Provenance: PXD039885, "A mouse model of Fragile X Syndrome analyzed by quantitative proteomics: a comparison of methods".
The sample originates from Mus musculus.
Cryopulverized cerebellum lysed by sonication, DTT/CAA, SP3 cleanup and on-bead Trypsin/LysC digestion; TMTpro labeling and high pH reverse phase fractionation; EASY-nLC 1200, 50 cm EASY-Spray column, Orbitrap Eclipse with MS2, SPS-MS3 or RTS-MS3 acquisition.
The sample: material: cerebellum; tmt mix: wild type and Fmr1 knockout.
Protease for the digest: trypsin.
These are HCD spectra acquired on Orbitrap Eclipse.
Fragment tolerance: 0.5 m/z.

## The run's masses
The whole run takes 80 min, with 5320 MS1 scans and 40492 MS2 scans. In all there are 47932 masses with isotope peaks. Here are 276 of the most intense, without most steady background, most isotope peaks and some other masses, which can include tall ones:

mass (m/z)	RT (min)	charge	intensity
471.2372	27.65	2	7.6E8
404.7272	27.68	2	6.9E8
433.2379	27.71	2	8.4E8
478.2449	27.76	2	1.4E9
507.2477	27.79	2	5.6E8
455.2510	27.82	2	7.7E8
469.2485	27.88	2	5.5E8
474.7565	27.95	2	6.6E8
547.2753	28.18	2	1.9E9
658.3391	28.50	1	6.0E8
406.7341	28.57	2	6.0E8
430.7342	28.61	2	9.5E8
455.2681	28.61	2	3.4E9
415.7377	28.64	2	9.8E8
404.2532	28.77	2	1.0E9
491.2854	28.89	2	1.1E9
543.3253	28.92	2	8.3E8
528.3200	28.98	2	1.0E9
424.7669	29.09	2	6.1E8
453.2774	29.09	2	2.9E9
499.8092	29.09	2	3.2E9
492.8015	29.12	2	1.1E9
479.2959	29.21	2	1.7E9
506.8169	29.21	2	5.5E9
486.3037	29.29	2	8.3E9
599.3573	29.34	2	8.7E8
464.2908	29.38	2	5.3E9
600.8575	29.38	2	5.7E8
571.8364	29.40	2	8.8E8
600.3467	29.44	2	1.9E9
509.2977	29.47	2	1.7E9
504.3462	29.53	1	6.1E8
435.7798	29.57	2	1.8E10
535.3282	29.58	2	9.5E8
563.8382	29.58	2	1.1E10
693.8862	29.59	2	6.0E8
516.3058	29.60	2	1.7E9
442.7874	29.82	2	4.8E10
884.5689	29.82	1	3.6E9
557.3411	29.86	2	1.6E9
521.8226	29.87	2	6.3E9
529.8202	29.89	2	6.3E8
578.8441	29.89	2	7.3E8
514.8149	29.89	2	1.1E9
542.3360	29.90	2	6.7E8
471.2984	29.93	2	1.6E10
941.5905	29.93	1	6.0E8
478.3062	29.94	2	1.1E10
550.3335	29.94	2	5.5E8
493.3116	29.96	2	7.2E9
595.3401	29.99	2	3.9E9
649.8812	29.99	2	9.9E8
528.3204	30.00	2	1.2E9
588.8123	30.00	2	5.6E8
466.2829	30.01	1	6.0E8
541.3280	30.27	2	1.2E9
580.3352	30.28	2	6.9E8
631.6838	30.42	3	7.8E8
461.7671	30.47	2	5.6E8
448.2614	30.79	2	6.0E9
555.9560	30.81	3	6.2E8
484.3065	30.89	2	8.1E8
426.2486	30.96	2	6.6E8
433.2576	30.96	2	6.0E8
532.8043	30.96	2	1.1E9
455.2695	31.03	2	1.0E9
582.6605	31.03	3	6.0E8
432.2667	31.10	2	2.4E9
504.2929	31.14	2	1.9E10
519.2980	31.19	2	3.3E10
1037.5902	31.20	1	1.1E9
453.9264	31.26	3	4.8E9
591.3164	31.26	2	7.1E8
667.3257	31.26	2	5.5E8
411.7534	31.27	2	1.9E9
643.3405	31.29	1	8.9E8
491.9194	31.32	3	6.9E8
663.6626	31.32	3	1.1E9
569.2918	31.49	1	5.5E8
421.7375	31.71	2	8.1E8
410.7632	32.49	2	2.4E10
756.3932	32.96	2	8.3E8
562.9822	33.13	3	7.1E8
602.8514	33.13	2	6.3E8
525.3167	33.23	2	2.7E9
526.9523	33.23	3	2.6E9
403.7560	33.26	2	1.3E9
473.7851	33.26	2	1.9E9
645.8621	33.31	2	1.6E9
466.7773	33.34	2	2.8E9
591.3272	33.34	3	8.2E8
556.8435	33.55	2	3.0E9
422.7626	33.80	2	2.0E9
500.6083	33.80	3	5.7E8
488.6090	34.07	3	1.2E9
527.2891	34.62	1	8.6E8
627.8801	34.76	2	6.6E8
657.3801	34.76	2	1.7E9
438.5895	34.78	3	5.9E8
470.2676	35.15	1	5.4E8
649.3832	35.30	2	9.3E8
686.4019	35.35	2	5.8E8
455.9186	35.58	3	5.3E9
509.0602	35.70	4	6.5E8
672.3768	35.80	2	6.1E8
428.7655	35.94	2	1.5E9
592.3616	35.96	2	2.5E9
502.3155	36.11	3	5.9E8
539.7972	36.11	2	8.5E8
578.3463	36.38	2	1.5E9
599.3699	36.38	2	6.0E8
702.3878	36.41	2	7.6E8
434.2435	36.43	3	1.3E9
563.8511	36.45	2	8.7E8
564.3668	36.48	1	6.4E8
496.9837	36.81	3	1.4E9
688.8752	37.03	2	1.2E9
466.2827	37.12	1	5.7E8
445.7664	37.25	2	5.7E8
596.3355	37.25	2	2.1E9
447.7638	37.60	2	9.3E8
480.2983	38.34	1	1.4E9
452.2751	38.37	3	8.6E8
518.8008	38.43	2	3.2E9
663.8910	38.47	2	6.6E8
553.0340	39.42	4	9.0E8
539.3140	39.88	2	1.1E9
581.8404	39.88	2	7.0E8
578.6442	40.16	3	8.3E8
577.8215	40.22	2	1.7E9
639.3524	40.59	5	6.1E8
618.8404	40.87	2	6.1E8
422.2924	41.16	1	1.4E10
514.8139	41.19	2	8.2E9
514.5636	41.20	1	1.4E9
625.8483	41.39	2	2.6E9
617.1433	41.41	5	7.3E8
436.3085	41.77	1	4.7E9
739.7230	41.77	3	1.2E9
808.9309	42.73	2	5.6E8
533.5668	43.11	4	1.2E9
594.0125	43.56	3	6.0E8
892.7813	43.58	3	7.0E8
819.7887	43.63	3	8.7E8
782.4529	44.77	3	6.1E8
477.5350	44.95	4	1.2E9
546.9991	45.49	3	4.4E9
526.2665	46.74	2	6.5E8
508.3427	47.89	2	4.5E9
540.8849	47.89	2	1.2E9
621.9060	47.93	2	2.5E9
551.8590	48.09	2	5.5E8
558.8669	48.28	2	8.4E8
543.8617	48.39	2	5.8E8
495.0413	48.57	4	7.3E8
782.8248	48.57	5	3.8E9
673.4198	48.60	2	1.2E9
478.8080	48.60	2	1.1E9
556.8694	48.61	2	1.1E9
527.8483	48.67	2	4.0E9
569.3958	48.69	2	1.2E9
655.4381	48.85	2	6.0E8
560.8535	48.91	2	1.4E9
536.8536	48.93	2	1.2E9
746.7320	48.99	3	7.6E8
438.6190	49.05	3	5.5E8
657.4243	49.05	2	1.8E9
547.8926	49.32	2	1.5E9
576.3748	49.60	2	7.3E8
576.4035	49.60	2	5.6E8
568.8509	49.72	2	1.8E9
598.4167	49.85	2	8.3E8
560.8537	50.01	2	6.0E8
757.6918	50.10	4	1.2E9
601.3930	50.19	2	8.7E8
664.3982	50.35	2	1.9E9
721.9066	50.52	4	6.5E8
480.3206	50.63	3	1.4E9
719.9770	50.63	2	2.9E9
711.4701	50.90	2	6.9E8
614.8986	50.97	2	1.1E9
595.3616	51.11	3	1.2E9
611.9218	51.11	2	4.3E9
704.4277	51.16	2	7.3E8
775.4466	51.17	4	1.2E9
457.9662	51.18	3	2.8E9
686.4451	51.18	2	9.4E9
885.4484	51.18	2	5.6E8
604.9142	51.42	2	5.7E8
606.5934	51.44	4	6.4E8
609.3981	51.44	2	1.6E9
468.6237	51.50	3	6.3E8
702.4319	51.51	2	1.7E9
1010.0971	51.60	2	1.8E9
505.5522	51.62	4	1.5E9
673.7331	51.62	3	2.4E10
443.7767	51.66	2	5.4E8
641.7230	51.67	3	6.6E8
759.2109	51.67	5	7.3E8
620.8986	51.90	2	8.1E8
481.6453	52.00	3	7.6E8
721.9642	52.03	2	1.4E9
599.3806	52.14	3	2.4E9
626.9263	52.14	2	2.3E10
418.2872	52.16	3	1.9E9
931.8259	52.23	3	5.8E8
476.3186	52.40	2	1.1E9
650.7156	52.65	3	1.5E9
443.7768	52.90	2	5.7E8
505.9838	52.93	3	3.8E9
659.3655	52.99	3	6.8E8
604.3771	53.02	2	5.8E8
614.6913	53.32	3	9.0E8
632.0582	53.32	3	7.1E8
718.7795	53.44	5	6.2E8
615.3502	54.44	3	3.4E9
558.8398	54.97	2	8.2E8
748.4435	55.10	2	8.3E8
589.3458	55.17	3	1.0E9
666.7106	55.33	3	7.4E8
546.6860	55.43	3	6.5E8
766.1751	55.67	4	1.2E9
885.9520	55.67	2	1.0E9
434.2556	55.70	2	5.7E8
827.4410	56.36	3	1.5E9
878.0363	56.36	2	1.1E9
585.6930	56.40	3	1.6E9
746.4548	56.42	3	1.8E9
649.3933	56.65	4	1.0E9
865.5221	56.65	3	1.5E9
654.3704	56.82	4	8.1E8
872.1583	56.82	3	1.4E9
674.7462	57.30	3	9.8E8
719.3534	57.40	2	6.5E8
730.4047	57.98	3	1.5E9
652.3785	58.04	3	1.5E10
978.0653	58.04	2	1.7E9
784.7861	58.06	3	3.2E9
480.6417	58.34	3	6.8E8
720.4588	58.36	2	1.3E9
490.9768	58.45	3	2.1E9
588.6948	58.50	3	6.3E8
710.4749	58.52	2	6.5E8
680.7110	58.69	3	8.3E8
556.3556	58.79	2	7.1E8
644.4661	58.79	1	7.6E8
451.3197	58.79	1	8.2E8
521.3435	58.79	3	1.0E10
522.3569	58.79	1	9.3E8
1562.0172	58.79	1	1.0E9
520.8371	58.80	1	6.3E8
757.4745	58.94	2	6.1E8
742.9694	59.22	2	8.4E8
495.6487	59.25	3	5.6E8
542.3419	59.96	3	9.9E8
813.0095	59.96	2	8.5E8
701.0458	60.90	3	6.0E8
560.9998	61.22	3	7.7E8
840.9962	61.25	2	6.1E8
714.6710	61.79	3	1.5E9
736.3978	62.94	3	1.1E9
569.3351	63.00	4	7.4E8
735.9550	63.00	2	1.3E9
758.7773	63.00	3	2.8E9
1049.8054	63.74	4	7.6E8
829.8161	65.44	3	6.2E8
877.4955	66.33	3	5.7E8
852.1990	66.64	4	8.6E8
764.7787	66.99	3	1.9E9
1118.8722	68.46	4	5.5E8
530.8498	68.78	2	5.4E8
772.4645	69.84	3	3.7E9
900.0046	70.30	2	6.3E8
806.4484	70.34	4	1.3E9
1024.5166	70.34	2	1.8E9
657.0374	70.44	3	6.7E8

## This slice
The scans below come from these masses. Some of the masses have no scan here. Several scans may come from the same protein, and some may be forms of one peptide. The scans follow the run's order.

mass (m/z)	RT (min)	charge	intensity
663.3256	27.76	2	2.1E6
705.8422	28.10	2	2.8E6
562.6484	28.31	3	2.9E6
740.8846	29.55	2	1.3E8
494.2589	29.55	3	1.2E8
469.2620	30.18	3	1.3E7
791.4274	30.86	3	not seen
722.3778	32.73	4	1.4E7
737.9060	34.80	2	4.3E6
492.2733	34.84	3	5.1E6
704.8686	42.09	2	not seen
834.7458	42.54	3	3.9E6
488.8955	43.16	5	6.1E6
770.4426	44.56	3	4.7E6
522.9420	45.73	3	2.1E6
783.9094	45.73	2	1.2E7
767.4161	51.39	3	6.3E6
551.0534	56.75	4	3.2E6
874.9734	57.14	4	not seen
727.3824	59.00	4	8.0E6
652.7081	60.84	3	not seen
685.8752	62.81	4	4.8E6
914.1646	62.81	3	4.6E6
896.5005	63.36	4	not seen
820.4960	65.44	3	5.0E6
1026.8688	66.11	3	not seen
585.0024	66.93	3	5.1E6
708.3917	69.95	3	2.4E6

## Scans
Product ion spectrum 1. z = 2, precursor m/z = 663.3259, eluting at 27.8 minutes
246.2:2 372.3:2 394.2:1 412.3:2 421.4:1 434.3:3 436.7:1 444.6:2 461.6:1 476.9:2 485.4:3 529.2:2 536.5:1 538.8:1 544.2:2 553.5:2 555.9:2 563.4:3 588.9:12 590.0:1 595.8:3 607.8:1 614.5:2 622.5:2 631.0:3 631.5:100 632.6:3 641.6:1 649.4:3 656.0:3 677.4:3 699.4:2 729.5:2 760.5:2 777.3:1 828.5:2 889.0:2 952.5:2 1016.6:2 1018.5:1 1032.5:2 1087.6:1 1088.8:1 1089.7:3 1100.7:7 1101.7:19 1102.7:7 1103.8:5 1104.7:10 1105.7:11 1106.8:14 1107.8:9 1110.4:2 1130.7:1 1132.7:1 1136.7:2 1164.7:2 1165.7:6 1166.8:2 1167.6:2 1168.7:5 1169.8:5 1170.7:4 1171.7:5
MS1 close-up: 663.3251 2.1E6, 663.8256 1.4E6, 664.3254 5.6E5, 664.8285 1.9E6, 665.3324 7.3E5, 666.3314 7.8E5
Candidate sequences: {"[TMTpro]-EENM[Oxidation]QQAR": "fairly confident, 90%"}
Matched peaks: b1 434.3, y4-NH3 485.4, b2 563.4, b3 677.4

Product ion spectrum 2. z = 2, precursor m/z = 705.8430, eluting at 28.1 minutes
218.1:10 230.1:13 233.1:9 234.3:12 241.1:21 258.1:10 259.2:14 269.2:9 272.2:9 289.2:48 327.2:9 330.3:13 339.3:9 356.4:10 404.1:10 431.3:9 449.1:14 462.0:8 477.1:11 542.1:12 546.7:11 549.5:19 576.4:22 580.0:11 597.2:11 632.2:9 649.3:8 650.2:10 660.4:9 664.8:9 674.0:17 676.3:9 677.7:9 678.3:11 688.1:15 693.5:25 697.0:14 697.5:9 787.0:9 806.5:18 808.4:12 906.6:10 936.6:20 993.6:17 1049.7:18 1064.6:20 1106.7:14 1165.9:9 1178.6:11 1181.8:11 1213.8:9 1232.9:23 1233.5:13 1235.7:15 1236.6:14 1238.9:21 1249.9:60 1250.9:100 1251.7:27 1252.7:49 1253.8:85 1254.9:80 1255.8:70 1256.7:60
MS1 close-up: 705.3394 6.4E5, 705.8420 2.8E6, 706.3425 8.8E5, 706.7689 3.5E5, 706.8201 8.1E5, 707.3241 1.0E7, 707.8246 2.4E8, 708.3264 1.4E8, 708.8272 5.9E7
Candidate sequences: {"[TMTpro]-GGGTEEASEGGR": "fairly confident, 90%"}
Matched peaks: y3-NH3 272.2, y3 289.2, y6 576.4, parent-H2O^2 697.0, b7 906.6, b8 993.6, y11 1049.7

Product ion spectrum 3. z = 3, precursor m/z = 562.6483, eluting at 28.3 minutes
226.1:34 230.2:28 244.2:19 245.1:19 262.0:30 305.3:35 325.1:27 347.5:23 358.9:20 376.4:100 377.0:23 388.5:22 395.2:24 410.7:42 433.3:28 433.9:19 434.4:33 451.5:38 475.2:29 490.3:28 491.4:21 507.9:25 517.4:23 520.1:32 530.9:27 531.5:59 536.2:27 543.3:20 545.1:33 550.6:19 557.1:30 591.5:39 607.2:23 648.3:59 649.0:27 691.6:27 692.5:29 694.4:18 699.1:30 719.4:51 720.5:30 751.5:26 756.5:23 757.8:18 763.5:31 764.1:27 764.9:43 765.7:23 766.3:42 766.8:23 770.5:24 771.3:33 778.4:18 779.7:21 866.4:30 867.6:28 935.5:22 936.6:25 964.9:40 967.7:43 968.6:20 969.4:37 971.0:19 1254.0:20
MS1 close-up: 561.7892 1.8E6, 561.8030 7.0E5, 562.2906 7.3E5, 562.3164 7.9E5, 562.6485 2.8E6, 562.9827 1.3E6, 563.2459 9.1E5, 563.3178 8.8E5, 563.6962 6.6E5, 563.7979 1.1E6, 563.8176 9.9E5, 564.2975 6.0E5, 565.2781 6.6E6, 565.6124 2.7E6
Candidate sequences: {"[TMTpro]-ELTAFDNLFRR": "tentative, 45%"}
Matched peaks: y6^2 410.7, b5^2 433.9, y8^2 520.1, y4 591.5, b3 648.3, b4 719.4, b4+i 720.5, b10^2 756.5, b5 866.4, y7 967.7, y7+i 968.6

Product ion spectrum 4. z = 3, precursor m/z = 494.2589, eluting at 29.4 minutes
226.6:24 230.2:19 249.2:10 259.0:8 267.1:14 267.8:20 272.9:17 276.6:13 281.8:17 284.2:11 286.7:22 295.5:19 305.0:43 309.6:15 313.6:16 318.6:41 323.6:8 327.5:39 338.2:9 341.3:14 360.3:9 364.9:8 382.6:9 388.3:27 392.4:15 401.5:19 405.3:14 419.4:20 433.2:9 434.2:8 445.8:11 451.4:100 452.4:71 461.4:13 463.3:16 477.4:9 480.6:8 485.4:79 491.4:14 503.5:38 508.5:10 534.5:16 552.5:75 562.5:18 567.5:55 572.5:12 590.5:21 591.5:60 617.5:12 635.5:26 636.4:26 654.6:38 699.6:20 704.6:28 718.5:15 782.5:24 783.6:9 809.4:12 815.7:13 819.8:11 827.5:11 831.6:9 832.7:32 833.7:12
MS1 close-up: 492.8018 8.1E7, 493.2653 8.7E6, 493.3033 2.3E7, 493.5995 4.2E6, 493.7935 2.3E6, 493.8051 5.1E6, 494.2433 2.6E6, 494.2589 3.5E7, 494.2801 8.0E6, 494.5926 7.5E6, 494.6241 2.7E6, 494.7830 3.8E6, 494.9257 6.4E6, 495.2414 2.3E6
Candidate sequences: {"[TMTpro]-M[Oxidation]DSQM[Oxidation]TK[TMTpro]": "confident, 99%"}
Matched peaks: y1 451.4, y2-H2O 534.5, y2 552.5, b2 567.5, b3-H2O 636.4, y3 699.6, b4 782.5, b4+i 783.6, y4 827.5

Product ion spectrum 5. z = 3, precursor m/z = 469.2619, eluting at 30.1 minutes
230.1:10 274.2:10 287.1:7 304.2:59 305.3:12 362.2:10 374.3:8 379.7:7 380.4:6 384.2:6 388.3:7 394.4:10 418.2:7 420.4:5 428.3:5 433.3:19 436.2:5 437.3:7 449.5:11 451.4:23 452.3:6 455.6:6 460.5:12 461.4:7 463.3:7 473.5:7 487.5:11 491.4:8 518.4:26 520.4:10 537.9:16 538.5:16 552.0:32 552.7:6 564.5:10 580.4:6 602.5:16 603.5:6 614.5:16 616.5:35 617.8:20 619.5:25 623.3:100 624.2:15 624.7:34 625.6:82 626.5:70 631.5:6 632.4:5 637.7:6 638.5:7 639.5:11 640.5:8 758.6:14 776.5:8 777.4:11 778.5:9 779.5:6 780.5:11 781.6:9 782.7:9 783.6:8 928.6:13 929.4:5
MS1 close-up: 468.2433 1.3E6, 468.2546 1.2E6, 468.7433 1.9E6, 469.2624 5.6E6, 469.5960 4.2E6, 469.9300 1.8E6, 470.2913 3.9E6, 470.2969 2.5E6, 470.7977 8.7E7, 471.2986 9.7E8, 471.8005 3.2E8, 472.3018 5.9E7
Candidate sequences: {"[TMTpro]-GVGLRGEEER": "confident, 99%"}
Matched peaks: y2-NH3 287.1, y2 304.2, b1 362.2, y6^2 388.3, b5^2 394.4, y3 433.3, y8^2 473.5, b7^2 487.5, b3 518.4, b8^2 552.0, b9^2 616.5, y5 619.5, b4 631.5

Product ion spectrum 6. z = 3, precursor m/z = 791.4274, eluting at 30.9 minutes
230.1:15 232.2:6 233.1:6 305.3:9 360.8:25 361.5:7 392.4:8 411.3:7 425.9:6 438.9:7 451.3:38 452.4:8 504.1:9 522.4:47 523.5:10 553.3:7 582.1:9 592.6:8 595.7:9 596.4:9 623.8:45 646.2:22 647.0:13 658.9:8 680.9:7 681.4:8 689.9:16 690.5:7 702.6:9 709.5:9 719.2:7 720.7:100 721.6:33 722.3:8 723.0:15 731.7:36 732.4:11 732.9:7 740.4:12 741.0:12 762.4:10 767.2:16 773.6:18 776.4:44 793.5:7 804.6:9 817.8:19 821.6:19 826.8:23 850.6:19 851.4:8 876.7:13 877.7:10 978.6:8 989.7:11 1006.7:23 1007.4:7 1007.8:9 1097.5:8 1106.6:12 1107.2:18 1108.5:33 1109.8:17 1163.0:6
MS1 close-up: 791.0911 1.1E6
Candidate sequences: {"[TMTpro]-RSAEEEPSTSTATPTAK[TMTpro] as its M+1 isotope": "confident, 99%"}
Matched peaks: y5^2 411.3, y1 451.3, y1+i 452.4, b6^2 504.1, y2 522.4, y2+i 523.5, y3 623.8, b10-H2O^2 680.9, b10^2 689.9, y4-H2O 702.6, y4 720.7, y4+i 721.6, b11-H2O^2 or b4-NH3 731.7, b11^2 740.4, b12-H2O^2 767.2, y5-NH3 804.6, b13-H2O^2 817.8, y5 821.6, b13^2 826.8, a6 978.6, b6-NH3 989.7, b6 1006.7

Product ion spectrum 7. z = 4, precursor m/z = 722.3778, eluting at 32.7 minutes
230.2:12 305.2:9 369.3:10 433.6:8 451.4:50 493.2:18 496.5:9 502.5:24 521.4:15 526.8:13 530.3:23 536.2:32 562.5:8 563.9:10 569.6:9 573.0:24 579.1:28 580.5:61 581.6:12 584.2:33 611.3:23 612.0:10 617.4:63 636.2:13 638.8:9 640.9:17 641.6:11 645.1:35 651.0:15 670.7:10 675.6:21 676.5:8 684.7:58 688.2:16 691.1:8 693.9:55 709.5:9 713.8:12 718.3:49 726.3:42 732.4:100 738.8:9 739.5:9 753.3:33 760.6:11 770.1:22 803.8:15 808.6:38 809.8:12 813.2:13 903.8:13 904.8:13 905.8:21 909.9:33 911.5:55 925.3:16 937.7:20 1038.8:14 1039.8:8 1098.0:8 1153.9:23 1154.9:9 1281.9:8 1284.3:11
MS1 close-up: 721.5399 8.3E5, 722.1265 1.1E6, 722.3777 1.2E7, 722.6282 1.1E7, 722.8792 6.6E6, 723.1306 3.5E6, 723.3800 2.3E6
Candidate sequences: {"[TMTpro]-K[TMTpro]QGEDNSHTQDTEDLEK[TMTpro]": "confident, 99%"}
Matched peaks: b1^2 369.3, b2^2 433.6, y1 451.4, b8^3 502.5, b4^2 526.8, b9^3 536.2, y2-H2O 562.5, b10^3 579.1, y2 580.5, y2+i 581.6, b5^2 584.2, b11^3 617.4, y8^2 641.6, b12^3 651.0, y3-H2O or b7-H2O^2 675.6, b7^2 684.7, b13^3 or y3 693.9, parent-H2O^4 718.3, b14^3 732.4, b8^2 753.3, y10^2 760.6, b15^3 770.1, b9^2 803.8, y4 808.6, y4+i 809.8, b16^3 813.2, b11^2 925.3, y5 937.7, y6 1038.8, y6+i 1039.8, b14^2 1098.0, y7 1153.9, y7+i 1154.9, y8 1281.9

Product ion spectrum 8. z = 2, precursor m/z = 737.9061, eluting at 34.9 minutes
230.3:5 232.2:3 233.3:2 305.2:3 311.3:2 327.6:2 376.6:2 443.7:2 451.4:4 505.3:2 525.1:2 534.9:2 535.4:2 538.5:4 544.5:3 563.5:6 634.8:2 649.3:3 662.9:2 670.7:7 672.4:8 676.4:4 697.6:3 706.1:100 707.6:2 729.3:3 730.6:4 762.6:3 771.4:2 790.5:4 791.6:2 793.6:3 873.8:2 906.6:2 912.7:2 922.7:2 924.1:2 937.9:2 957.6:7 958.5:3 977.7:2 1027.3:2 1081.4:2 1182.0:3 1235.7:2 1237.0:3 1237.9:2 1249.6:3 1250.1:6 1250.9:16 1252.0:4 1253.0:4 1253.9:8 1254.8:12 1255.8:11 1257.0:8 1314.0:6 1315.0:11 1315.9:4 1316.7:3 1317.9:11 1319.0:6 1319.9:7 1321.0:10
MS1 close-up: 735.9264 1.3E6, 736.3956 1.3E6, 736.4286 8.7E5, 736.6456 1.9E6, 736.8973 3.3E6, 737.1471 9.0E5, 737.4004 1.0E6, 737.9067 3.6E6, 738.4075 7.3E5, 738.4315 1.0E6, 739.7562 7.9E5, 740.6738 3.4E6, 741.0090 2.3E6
Candidate sequences: {"[TMTpro]-EELNM[Oxidation]SK[TMTpro]": "fairly confident, 90%"}
Matched peaks: y1 451.4, a2 535.4, y2 538.5, b2 563.5, b3 676.4, a4 762.6, b4 790.5, b4+i 791.6, y5 912.7

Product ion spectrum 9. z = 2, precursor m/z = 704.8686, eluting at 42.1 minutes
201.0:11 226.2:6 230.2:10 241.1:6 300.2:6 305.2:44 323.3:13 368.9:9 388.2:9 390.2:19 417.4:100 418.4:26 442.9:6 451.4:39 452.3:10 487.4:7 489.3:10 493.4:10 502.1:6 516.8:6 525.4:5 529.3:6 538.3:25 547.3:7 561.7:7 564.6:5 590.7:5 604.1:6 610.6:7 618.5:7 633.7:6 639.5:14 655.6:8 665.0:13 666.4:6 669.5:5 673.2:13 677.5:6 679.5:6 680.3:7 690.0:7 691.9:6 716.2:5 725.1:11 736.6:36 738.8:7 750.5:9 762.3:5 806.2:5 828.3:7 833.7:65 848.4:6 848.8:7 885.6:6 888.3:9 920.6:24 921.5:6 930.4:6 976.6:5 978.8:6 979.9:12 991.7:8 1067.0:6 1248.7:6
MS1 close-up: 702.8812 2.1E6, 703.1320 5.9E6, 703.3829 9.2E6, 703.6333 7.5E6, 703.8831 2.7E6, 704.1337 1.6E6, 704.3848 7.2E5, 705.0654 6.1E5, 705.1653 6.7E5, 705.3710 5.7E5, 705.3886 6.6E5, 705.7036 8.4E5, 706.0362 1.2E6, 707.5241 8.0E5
Candidate sequences: {"[Acetyl]-M[Oxidation]DIASPPTSK[TMTpro]": "confident, 99%"}
Matched peaks: b2 305.2, a3 390.2, y5^2 417.4, y1 451.4, y1+i 452.3, b4 489.3, y2 538.3, y9^2 610.6, y3 639.5, y4 736.6, y5 833.7, y6 920.6, y6+i 921.5, y7 991.7

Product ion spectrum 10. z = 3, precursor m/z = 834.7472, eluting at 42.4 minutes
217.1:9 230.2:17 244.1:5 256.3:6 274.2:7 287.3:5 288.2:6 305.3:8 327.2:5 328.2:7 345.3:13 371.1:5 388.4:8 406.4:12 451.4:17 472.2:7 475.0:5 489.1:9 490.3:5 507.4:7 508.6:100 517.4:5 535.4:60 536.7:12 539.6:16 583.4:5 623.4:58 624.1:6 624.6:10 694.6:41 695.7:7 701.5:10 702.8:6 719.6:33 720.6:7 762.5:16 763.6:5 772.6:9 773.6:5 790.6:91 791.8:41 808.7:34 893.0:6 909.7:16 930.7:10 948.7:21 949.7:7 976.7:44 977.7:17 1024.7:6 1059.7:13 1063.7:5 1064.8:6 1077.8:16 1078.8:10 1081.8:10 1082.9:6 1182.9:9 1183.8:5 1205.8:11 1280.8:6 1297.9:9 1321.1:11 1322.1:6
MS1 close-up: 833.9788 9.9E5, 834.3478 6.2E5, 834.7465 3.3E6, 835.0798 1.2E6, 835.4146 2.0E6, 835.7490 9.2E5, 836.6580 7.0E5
Candidate sequences: {"[TMTpro]-TEPSAWTQDTGDTNAN[Deamidated]GK[TMTpro]": "confident, 99%"}
Matched peaks: b1 406.4, b6^2 489.1, a2 507.4, y2 508.6, b2-H2O 517.4, b2 535.4, b7^2 539.6, y3 623.4, y4 694.6, y4+i 695.7, b4-H2O 701.5, b4 719.6, b4+i 720.6, a5 762.5, b5-H2O 772.6, b5-H2O+i 773.6, b5 790.6, b5+i 791.8, y5 808.7, y6 909.7, a6 948.7, b6 976.7, b6+i 977.7, y7 1024.7, b7-H2O 1059.7, y8-H2O 1063.7, y8-NH3 1064.8, b7 1077.8, b7+i 1078.8, y8 1081.8, y8+i 1082.9, y9 1182.9, y9+i 1183.8, b8 1205.8, y10-NH3 1280.8, y10 1297.9

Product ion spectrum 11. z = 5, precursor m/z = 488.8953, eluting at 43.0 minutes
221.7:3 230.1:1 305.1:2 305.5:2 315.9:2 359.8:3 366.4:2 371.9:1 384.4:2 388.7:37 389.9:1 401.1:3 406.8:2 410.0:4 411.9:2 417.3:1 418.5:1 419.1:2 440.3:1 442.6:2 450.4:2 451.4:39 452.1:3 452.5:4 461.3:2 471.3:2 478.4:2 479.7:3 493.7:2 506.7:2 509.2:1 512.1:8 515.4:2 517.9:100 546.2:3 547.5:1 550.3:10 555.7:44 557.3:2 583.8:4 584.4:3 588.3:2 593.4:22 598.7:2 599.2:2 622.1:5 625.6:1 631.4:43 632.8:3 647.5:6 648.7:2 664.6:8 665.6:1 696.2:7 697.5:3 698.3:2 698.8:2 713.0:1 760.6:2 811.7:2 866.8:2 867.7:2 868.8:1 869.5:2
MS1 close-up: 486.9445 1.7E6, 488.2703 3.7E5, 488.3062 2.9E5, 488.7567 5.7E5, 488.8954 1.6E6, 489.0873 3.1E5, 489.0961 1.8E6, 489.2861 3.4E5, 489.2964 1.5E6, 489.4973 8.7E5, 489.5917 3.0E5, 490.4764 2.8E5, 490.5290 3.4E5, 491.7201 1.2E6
Candidate sequences: none found

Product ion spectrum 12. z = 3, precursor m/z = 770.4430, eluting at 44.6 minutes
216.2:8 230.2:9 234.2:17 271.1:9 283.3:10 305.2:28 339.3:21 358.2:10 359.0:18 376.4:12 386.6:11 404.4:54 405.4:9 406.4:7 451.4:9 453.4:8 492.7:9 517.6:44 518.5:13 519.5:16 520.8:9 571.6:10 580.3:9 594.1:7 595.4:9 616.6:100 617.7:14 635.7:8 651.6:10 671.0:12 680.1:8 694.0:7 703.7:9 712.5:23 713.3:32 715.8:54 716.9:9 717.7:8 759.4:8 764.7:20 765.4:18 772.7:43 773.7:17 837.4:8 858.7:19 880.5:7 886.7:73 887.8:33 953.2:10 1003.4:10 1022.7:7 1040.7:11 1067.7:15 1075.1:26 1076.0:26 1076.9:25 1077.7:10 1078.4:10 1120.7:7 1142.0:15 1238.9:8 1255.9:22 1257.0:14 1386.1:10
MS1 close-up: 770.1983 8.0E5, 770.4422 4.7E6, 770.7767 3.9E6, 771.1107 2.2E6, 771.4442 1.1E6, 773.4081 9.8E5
Candidate sequences: {"[TMTpro]-VIVVGNPANTNCLTASK[TMTpro]": "confident, 99%"}
Matched peaks: a1 376.4, b1 404.4, b1+i 405.4, y1 451.4, b2 517.6, b2+i 518.5, y8^2 571.6, b3 616.6, b3+i 617.7, b10^2 635.7, y11-H2O^2 703.7, y11^2 712.5, b4 715.8, b4+i 716.9, parent-H2O^3 764.7, b5 772.7, b5+i 773.7, a6 858.7, b6 or b15^2 886.7, y7-H2O 1022.7, y7 1040.7, y9 1255.9, y9+i 1257.0

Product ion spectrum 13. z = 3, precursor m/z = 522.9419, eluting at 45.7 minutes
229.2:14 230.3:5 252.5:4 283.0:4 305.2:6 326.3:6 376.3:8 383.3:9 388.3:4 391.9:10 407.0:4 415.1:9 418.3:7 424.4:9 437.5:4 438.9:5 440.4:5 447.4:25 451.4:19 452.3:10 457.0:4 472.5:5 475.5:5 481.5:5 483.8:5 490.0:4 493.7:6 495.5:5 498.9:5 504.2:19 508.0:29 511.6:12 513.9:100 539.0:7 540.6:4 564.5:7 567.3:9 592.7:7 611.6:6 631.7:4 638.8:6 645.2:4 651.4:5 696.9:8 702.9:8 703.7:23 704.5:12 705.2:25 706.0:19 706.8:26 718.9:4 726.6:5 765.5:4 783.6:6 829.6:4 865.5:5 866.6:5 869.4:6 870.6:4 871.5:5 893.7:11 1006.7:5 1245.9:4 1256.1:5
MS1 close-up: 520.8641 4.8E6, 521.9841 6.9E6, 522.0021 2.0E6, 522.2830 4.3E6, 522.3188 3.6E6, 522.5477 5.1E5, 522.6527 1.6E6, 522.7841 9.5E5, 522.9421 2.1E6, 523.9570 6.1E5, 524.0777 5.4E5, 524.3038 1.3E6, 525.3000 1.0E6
Candidate sequences: {"[TMTpro]-AQM[Oxidation]NQIQSVEV": "fairly confident, 90%"}
Matched peaks: y2-H2O 229.2, b1 376.3, b4^2 383.3, b5^2 447.4, b2 or b6^2 504.2, b3 651.4, b4 765.5, b5 893.7, b6 1006.7

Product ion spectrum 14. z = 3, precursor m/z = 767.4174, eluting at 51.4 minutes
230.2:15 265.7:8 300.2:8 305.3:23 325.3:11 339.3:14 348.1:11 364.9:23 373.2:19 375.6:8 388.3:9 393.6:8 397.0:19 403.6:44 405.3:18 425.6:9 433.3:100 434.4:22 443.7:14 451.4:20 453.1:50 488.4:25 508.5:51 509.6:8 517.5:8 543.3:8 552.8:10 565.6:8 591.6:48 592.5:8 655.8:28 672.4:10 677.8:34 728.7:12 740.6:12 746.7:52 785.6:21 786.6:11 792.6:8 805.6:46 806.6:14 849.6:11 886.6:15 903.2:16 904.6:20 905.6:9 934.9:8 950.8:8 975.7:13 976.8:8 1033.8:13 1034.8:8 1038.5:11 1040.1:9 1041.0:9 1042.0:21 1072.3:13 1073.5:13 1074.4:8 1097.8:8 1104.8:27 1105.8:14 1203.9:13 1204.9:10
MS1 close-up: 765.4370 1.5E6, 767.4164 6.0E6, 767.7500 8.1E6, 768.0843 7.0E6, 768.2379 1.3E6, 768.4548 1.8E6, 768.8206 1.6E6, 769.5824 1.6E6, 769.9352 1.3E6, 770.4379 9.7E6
Candidate sequences: {"[TMTpro]-QPFQVAEVFTGHM[Oxidation]GK[TMTpro]": "confident, 99%"}
Matched peaks: b2^2 265.7, y4^2 397.0, b4^2 403.6, a1 405.3, y5^2 425.6, b1 433.3, b1+i 434.4, y1 451.4, b5^2 453.1, y2 508.5, y2+i 509.6, b7^2 552.8, b3 677.8, y4 792.6, b4 805.6, b4+i 806.6, y5 849.6, b5 904.6, b5+i 905.6, y14^2 934.9, y6 950.8, b6 975.7, b6+i 976.8, y7 1097.8, b7 1104.8, b7+i 1105.8, b8 1203.9, b8+i 1204.9

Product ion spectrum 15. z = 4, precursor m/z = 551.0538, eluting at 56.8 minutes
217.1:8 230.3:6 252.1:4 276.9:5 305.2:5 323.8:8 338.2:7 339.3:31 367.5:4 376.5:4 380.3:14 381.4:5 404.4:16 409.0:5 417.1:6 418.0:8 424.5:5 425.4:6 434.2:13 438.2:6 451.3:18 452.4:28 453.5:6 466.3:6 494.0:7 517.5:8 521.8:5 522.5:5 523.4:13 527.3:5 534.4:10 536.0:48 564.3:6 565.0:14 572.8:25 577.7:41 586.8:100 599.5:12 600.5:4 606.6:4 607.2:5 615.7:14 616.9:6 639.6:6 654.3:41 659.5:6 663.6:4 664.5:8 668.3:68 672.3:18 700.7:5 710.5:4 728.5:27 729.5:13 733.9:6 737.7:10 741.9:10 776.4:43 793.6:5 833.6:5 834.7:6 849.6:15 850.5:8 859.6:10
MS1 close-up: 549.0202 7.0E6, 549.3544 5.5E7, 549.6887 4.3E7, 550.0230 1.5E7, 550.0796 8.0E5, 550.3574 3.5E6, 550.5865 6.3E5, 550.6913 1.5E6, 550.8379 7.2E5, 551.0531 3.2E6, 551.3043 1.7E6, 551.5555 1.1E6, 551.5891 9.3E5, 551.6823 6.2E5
Candidate sequences: {"[TMTpro]-FFEMIENHPLSTK[TMTpro]": "confident, 99%"}
Matched peaks: a1 424.5, y1 451.3, b1 452.4, b1+i 453.5, y6^2 494.0, y2-H2O 534.4, b2 599.5, b2+i 600.5, y8^2 615.7, y3 639.6, y9^2 672.3, b3-H2O 710.5, b3 728.5, b3+i 729.5, y10^2 737.7, y5 849.6, y5+i 850.5, b4 859.6

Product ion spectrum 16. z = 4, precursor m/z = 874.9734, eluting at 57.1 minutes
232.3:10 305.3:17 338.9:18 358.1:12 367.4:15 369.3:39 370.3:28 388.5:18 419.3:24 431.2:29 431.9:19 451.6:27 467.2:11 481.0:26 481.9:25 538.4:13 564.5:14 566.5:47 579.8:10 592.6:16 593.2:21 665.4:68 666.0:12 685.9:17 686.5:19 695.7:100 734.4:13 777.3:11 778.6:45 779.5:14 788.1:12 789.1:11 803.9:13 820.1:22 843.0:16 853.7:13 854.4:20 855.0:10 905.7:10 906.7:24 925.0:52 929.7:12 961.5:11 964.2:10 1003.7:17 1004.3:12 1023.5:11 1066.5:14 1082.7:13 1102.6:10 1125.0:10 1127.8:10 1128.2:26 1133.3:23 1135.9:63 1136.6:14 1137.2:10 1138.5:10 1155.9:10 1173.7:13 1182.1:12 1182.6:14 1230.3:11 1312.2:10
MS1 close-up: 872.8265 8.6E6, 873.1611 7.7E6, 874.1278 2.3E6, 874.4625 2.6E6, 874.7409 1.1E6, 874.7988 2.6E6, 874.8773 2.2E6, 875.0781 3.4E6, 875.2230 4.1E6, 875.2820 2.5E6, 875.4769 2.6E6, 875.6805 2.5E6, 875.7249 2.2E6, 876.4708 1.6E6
Candidate sequences: {"[TMTpro]-NFVIQGGDPTGTGTGGESFWGK[TMTpro]PFK[TMTpro]": "confident, 99%"}
Matched peaks: b1 419.3, y1 451.6, a2 538.4, y4^2 564.5, b2 566.5, y5^2 593.2, b3 665.4, y3 695.7, b4 778.6, b4+i 779.5, b5 906.7, y13^2 or b7-NH3 1003.7, y15^2 1082.7, y4 1127.8, y16^2 1133.3, b8 1135.9, y17^2 1182.1

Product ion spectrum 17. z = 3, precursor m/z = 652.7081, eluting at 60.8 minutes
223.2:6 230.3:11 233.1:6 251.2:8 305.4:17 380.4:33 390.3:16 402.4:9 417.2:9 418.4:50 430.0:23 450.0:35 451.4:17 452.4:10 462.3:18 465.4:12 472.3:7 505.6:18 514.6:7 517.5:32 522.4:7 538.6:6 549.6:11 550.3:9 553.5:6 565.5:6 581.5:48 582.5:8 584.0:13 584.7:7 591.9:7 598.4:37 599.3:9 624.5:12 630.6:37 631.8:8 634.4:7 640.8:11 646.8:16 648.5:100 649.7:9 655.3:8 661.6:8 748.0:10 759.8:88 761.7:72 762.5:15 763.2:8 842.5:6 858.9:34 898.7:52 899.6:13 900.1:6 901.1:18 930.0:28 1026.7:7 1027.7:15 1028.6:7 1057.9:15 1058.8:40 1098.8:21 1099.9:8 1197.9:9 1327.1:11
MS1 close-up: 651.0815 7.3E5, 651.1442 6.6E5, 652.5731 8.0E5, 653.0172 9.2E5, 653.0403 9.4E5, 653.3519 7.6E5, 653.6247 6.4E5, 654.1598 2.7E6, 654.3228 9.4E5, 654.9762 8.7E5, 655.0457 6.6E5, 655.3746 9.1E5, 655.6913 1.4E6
Candidate sequences: {"[TMTpro]-LVLEVAQ[Deamidated]HLGESTVR": "confident, 98%"}
Matched peaks: b4^2 380.4, b1 418.4, b5^2 430.0, y8^2 450.0, y4 462.3, y9-H2O^2 505.6, y9^2 514.6, b2 517.5, y10^2 550.3, b8^2 598.4, b3 630.6, b3+i 631.8, y6 648.5, b11^2 748.0, b4 759.8, y7 761.7, y7+i 762.5, b5 858.9, y8 898.7, y8+i 899.6, y9 1027.7, y9+i 1028.6, b7 1058.8, y10 1098.8, y10+i 1099.9, y11 1197.9

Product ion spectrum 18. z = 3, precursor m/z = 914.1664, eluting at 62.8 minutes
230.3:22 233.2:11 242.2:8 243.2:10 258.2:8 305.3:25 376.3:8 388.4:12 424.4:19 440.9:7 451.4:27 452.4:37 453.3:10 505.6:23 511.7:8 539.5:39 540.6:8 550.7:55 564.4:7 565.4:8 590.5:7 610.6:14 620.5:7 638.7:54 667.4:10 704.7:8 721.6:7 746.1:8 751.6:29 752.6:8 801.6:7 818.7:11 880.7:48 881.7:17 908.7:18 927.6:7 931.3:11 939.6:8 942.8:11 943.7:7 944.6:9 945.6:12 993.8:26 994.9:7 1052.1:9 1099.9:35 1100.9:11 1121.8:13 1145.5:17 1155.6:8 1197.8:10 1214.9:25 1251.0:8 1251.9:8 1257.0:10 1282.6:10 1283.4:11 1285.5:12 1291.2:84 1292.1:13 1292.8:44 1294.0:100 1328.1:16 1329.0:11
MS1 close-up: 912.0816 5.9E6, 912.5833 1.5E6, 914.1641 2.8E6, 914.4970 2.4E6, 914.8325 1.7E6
Candidate sequences: {"[TMTpro]-FSVLELQEYLDTYNNRK[TMTpro]": "confident, 99%"}
Matched peaks: a1 424.4, b5^2 440.9, y1 451.4, b1 452.4, b1+i 453.3, b2 539.5, b2+i 540.6, y6^2 550.7, y2-NH3 590.5, a3 610.6, b3-H2O 620.5, b3 638.7, y3-NH3 704.7, y3 721.6, y9^2 746.1, b4 751.6, b4+i 752.6, y10-H2O^2 801.6, y4-NH3 818.7, b5 880.7, b5+i 881.7, y12^2 931.3, b6 993.8, b6+i 994.9, y14^2 1052.1, y6 1099.9, y6+i 1100.9, b7 1121.8, y16^2 or b16^2 1145.5, y7-NH3 1197.8, y7 1214.9, b8 1251.0, b8+i 1251.9

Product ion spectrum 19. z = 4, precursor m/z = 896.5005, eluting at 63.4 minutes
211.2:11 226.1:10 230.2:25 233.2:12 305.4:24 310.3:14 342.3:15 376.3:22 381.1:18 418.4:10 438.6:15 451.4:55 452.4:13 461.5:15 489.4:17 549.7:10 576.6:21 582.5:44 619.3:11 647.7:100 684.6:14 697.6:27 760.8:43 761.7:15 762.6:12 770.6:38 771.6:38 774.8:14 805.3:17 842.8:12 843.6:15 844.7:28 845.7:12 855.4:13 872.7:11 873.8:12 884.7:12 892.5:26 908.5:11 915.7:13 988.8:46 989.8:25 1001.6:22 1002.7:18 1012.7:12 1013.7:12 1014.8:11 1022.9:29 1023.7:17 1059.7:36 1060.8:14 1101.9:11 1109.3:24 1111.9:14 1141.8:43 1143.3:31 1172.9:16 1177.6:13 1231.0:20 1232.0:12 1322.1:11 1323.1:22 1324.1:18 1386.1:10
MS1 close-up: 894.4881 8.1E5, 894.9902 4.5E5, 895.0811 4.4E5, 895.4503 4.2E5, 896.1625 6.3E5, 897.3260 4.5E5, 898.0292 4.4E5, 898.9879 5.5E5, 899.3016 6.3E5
Candidate sequences: {"[TMTpro]-ALSAILDIEHGDPK[TMTpro]ENVLGSAFDMK[TMTpro]": "confident, 99%"}
Matched peaks: b1 376.3, y1 451.4, y1+i 452.4, a2 461.5, b2 489.4, b3 576.6, y2 582.5, b4 647.7, y3 697.6, b5 760.8, b5+i 761.7, b12^2 770.6, y4 844.7, y4+i 845.7, b6 873.8, parent-H2O^4 892.5, y5 915.7, b7 988.8, b7+i 989.8, b23^3 1001.6, y13^2 1022.9, y7 1059.7, y7+i 1060.8, b8 1101.9, y8 1172.9, y16^2 1177.6, b9 1231.0, b9+i 1232.0, y10 1386.1

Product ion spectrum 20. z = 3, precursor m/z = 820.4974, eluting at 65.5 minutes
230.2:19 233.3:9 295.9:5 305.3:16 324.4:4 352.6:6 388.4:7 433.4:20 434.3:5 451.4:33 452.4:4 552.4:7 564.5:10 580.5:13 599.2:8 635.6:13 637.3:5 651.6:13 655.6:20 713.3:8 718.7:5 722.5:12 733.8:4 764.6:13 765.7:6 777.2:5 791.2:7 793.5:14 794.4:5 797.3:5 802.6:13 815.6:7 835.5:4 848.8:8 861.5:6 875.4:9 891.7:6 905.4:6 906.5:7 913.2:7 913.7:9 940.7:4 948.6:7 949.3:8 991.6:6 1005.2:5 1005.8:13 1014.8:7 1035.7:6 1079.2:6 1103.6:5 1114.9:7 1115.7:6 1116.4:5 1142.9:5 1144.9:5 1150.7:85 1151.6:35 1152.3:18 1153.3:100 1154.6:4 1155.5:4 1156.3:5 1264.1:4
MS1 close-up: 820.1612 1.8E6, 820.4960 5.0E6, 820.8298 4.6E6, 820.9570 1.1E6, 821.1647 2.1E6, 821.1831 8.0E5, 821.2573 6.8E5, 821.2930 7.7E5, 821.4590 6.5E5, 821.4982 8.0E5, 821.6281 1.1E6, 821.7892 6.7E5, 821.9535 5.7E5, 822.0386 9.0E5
Candidate sequences: {"[TMTpro]-QFAAALEDLK[TMTpro]EAIK[TMTpro]": "confident, 99%"}
Matched peaks: b1 433.4, b1+i 434.3, y1 451.4, y1+i 452.4, a2 552.4, y2 564.5, b2 or y10^3 580.5, y3 635.6, b3 651.6, y6^2 655.6, y7^2 713.3, b4 722.5, y4 764.6, y4+i 765.7, b5 793.5, b5+i 794.4, b10^2 848.8, b6 906.5, b11^2 913.2, y12^2 940.7, b12^2 948.6, b7 1035.7, b8 1150.7, b8+i 1151.6

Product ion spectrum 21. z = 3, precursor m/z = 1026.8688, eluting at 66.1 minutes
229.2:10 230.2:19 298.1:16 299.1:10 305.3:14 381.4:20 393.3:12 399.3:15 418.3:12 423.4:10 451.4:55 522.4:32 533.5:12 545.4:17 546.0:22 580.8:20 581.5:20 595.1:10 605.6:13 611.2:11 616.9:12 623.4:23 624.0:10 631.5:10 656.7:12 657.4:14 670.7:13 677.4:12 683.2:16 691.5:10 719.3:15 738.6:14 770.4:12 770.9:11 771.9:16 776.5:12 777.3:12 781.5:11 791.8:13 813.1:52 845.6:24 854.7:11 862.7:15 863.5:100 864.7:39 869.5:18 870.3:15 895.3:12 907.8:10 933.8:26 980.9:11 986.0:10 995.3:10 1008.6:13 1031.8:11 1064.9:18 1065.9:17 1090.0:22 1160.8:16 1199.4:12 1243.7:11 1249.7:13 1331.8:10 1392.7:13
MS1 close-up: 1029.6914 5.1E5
Candidate sequences: {"[TMTpro]-GNGWGSPEATSLVLNNLMYM[Oxidation]TAK[TMTpro]": "confident, 98%"}
Matched peaks: y1 451.4, y2 522.4, b3 533.5, y3 623.4, b4 719.3, y4 770.4, b5 776.5, b6 863.5, b6+i 864.7, y5 933.8, b9 or y7-NH3 1160.8, b10-H2O 1243.7

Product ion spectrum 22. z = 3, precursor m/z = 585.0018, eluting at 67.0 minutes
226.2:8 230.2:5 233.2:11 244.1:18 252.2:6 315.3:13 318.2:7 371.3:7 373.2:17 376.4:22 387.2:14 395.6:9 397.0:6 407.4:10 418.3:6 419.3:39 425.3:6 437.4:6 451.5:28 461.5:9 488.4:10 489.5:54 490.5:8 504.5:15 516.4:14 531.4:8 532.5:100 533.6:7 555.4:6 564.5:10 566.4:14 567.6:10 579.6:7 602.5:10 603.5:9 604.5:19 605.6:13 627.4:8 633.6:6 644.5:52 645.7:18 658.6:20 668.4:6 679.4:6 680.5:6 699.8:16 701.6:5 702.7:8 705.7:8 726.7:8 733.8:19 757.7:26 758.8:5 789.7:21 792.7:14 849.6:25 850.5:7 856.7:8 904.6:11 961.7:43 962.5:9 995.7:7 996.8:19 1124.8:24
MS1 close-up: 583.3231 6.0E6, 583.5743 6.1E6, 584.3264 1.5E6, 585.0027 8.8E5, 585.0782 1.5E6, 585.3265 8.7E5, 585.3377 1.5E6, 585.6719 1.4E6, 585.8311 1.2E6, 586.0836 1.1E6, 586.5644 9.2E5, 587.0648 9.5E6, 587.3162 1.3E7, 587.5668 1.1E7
Candidate sequences: {"[TMTpro]-NLPYGFIQELVR": "confident, 99%"}
Matched peaks: y3 387.2, b1 419.3, a2 504.5, y4 516.4, b2 532.5, b2+i 533.6, b7^2 555.4, y5-NH3 627.4, y5 644.5, y5+i 645.7, y6 757.7, y6+i 758.8, b4 792.7, b5 849.6, b5+i 850.5, y7 904.6, y8 961.7, y8+i 962.5, b6 996.8, y9 1124.8

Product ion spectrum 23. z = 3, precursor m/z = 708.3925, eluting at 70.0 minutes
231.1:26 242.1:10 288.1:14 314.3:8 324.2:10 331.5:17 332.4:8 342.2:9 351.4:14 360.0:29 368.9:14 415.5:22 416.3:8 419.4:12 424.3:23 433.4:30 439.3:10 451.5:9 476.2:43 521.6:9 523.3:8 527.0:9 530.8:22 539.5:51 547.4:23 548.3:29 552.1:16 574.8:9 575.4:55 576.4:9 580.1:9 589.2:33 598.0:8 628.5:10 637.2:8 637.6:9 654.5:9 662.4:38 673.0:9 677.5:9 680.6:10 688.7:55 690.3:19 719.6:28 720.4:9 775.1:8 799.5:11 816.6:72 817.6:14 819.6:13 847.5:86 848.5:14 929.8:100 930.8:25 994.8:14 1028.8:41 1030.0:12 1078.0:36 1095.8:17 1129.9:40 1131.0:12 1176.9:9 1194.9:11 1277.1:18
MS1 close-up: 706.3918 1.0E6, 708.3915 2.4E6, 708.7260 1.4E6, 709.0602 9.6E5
Candidate sequences: {"[TMTpro]-QNDGQFTVIQLVGMLR": "confident, 99%"}
Matched peaks: y3 419.4, b1 433.4, y4 476.2, b2 547.4, y5 575.4, y5+i 576.4, b8-H2O^2 589.2, b8^2 598.0, b9^2 654.5, b3 662.4, y6 688.7, b4 719.6, b4+i 720.4, b11^2 775.1, y7 816.6, y7+i 817.6, a5 819.6, b5 847.5, b5+i 848.5, y8 929.8, y8+i 930.8, b6 994.8, y9 1028.8, y9+i 1030.0, b7 1095.8, y10 1129.9, y10+i 1131.0, b8 1194.9, y11 1277.1

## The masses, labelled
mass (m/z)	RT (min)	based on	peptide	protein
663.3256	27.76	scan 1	[TMTpro]-EENM[Oxidation]QQAR	Txlng
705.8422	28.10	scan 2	[TMTpro]-GGGTEEASEGGR	Txlng
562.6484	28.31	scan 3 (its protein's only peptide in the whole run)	[TMTpro]-ELTAFDNLFRR (only a guess)	Nyx, if the peptide is right (rests on one peptide)
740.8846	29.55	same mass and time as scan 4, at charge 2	[TMTpro]-M[Oxidation]DSQM[Oxidation]TK[TMTpro]	Stx1b
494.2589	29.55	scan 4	[TMTpro]-M[Oxidation]DSQM[Oxidation]TK[TMTpro]	Stx1b
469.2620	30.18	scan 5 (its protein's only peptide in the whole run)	[TMTpro]-GVGLRGEEER	Ufsp1 (rests on one peptide)
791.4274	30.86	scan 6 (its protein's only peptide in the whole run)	[TMTpro]-RSAEEEPSTSTATPTAK[TMTpro] as its M+1 isotope	Ppil2 (rests on one peptide)
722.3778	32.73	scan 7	[TMTpro]-K[TMTpro]QGEDNSHTQDTEDLEK[TMTpro]	Mtdh
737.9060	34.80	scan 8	[TMTpro]-EELNM[Oxidation]SK[TMTpro]	Vcpip1
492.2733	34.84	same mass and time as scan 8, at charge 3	[TMTpro]-EELNM[Oxidation]SK[TMTpro]	Vcpip1
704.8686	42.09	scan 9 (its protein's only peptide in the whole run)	[Acetyl]-M[Oxidation]DIASPPTSK[TMTpro]	Ezh1 (rests on one peptide)
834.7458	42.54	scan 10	[TMTpro]-TEPSAWTQDTGDTNAN[Deamidated]GK[TMTpro]	Mtdh
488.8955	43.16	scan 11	unknown	-
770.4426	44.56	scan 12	[TMTpro]-VIVVGNPANTNCLTASK[TMTpro]	Mdh1
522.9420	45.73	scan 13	[TMTpro]-AQM[Oxidation]NQIQSVEV	Ephb2
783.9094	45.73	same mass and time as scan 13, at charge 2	[TMTpro]-AQM[Oxidation]NQIQSVEV	Ephb2
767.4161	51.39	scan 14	[TMTpro]-QPFQVAEVFTGHM[Oxidation]GK[TMTpro]	Atp5f1b
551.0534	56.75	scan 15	[TMTpro]-FFEMIENHPLSTK[TMTpro]	Ube4b
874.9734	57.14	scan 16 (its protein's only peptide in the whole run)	[TMTpro]-NFVIQGGDPTGTGTGGESFWGK[TMTpro]PFK[TMTpro]	Ppil2 (rests on one peptide)
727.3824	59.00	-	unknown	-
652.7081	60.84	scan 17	[TMTpro]-LVLEVAQ[Deamidated]HLGESTVR	Atp5f1b
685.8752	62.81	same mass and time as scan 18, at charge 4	[TMTpro]-FSVLELQEYLDTYNNRK[TMTpro]	Fry
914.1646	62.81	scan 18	[TMTpro]-FSVLELQEYLDTYNNRK[TMTpro]	Fry
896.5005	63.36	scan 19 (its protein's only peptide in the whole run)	[TMTpro]-ALSAILDIEHGDPK[TMTpro]ENVLGSAFDMK[TMTpro]	Pla2g7 (rests on one peptide)
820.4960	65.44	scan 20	[TMTpro]-QFAAALEDLK[TMTpro]EAIK[TMTpro]	Tanc2
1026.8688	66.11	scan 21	[TMTpro]-GNGWGSPEATSLVLNNLMYM[Oxidation]TAK[TMTpro]	Fry
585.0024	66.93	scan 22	[TMTpro]-NLPYGFIQELVR	Ube4b
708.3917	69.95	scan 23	[TMTpro]-QNDGQFTVIQLVGMLR	Ephb2 (or a close relative)

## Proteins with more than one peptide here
- Scans 1 and 2: 2 peptides of Gamma-taxilin (Txlng, Q8BHN1). These scans cover residues 13-24 and 224-231 of its 524 residues.
- Scans 6 and 16: 2 peptides of RING-type E3 ubiquitin-protein ligase PPIL2 (Ppil2, Q9D787). These scans cover residues 327-351 and 492-508 of its 521 residues.
- Scans 7 and 10: 2 peptides of Protein LYRIC (Mtdh, Q80WJ7). These scans cover residues 314-331 and 448-464 of its 579 residues.
- Scans 13 and 23: 2 peptides of Ephrin type-B receptor 2 (Ephb2, P54763). These scans cover residues 713-728 and 976-986 of its 986 residues. 1 of the peptides could also come from a close relative.
- Scans 14 and 17: 2 peptides of ATP synthase F(1) complex catalytic subunit beta, mitochondrial (Atp5f1b, P56480). These scans cover residues 95-109 and 466-480 of its 529 residues.
- Scans 15 and 22: 2 peptides of Ubiquitin conjugation factor E4 B (Ube4b, Q9ES00). These scans cover residues 367-378 and 823-835 of its 1173 residues.
- Scans 18 and 21: 2 peptides of Protein furry homolog (Fry, E9Q8I9). These scans cover residues 1403-1425 and 2781-2797 of its 3020 residues.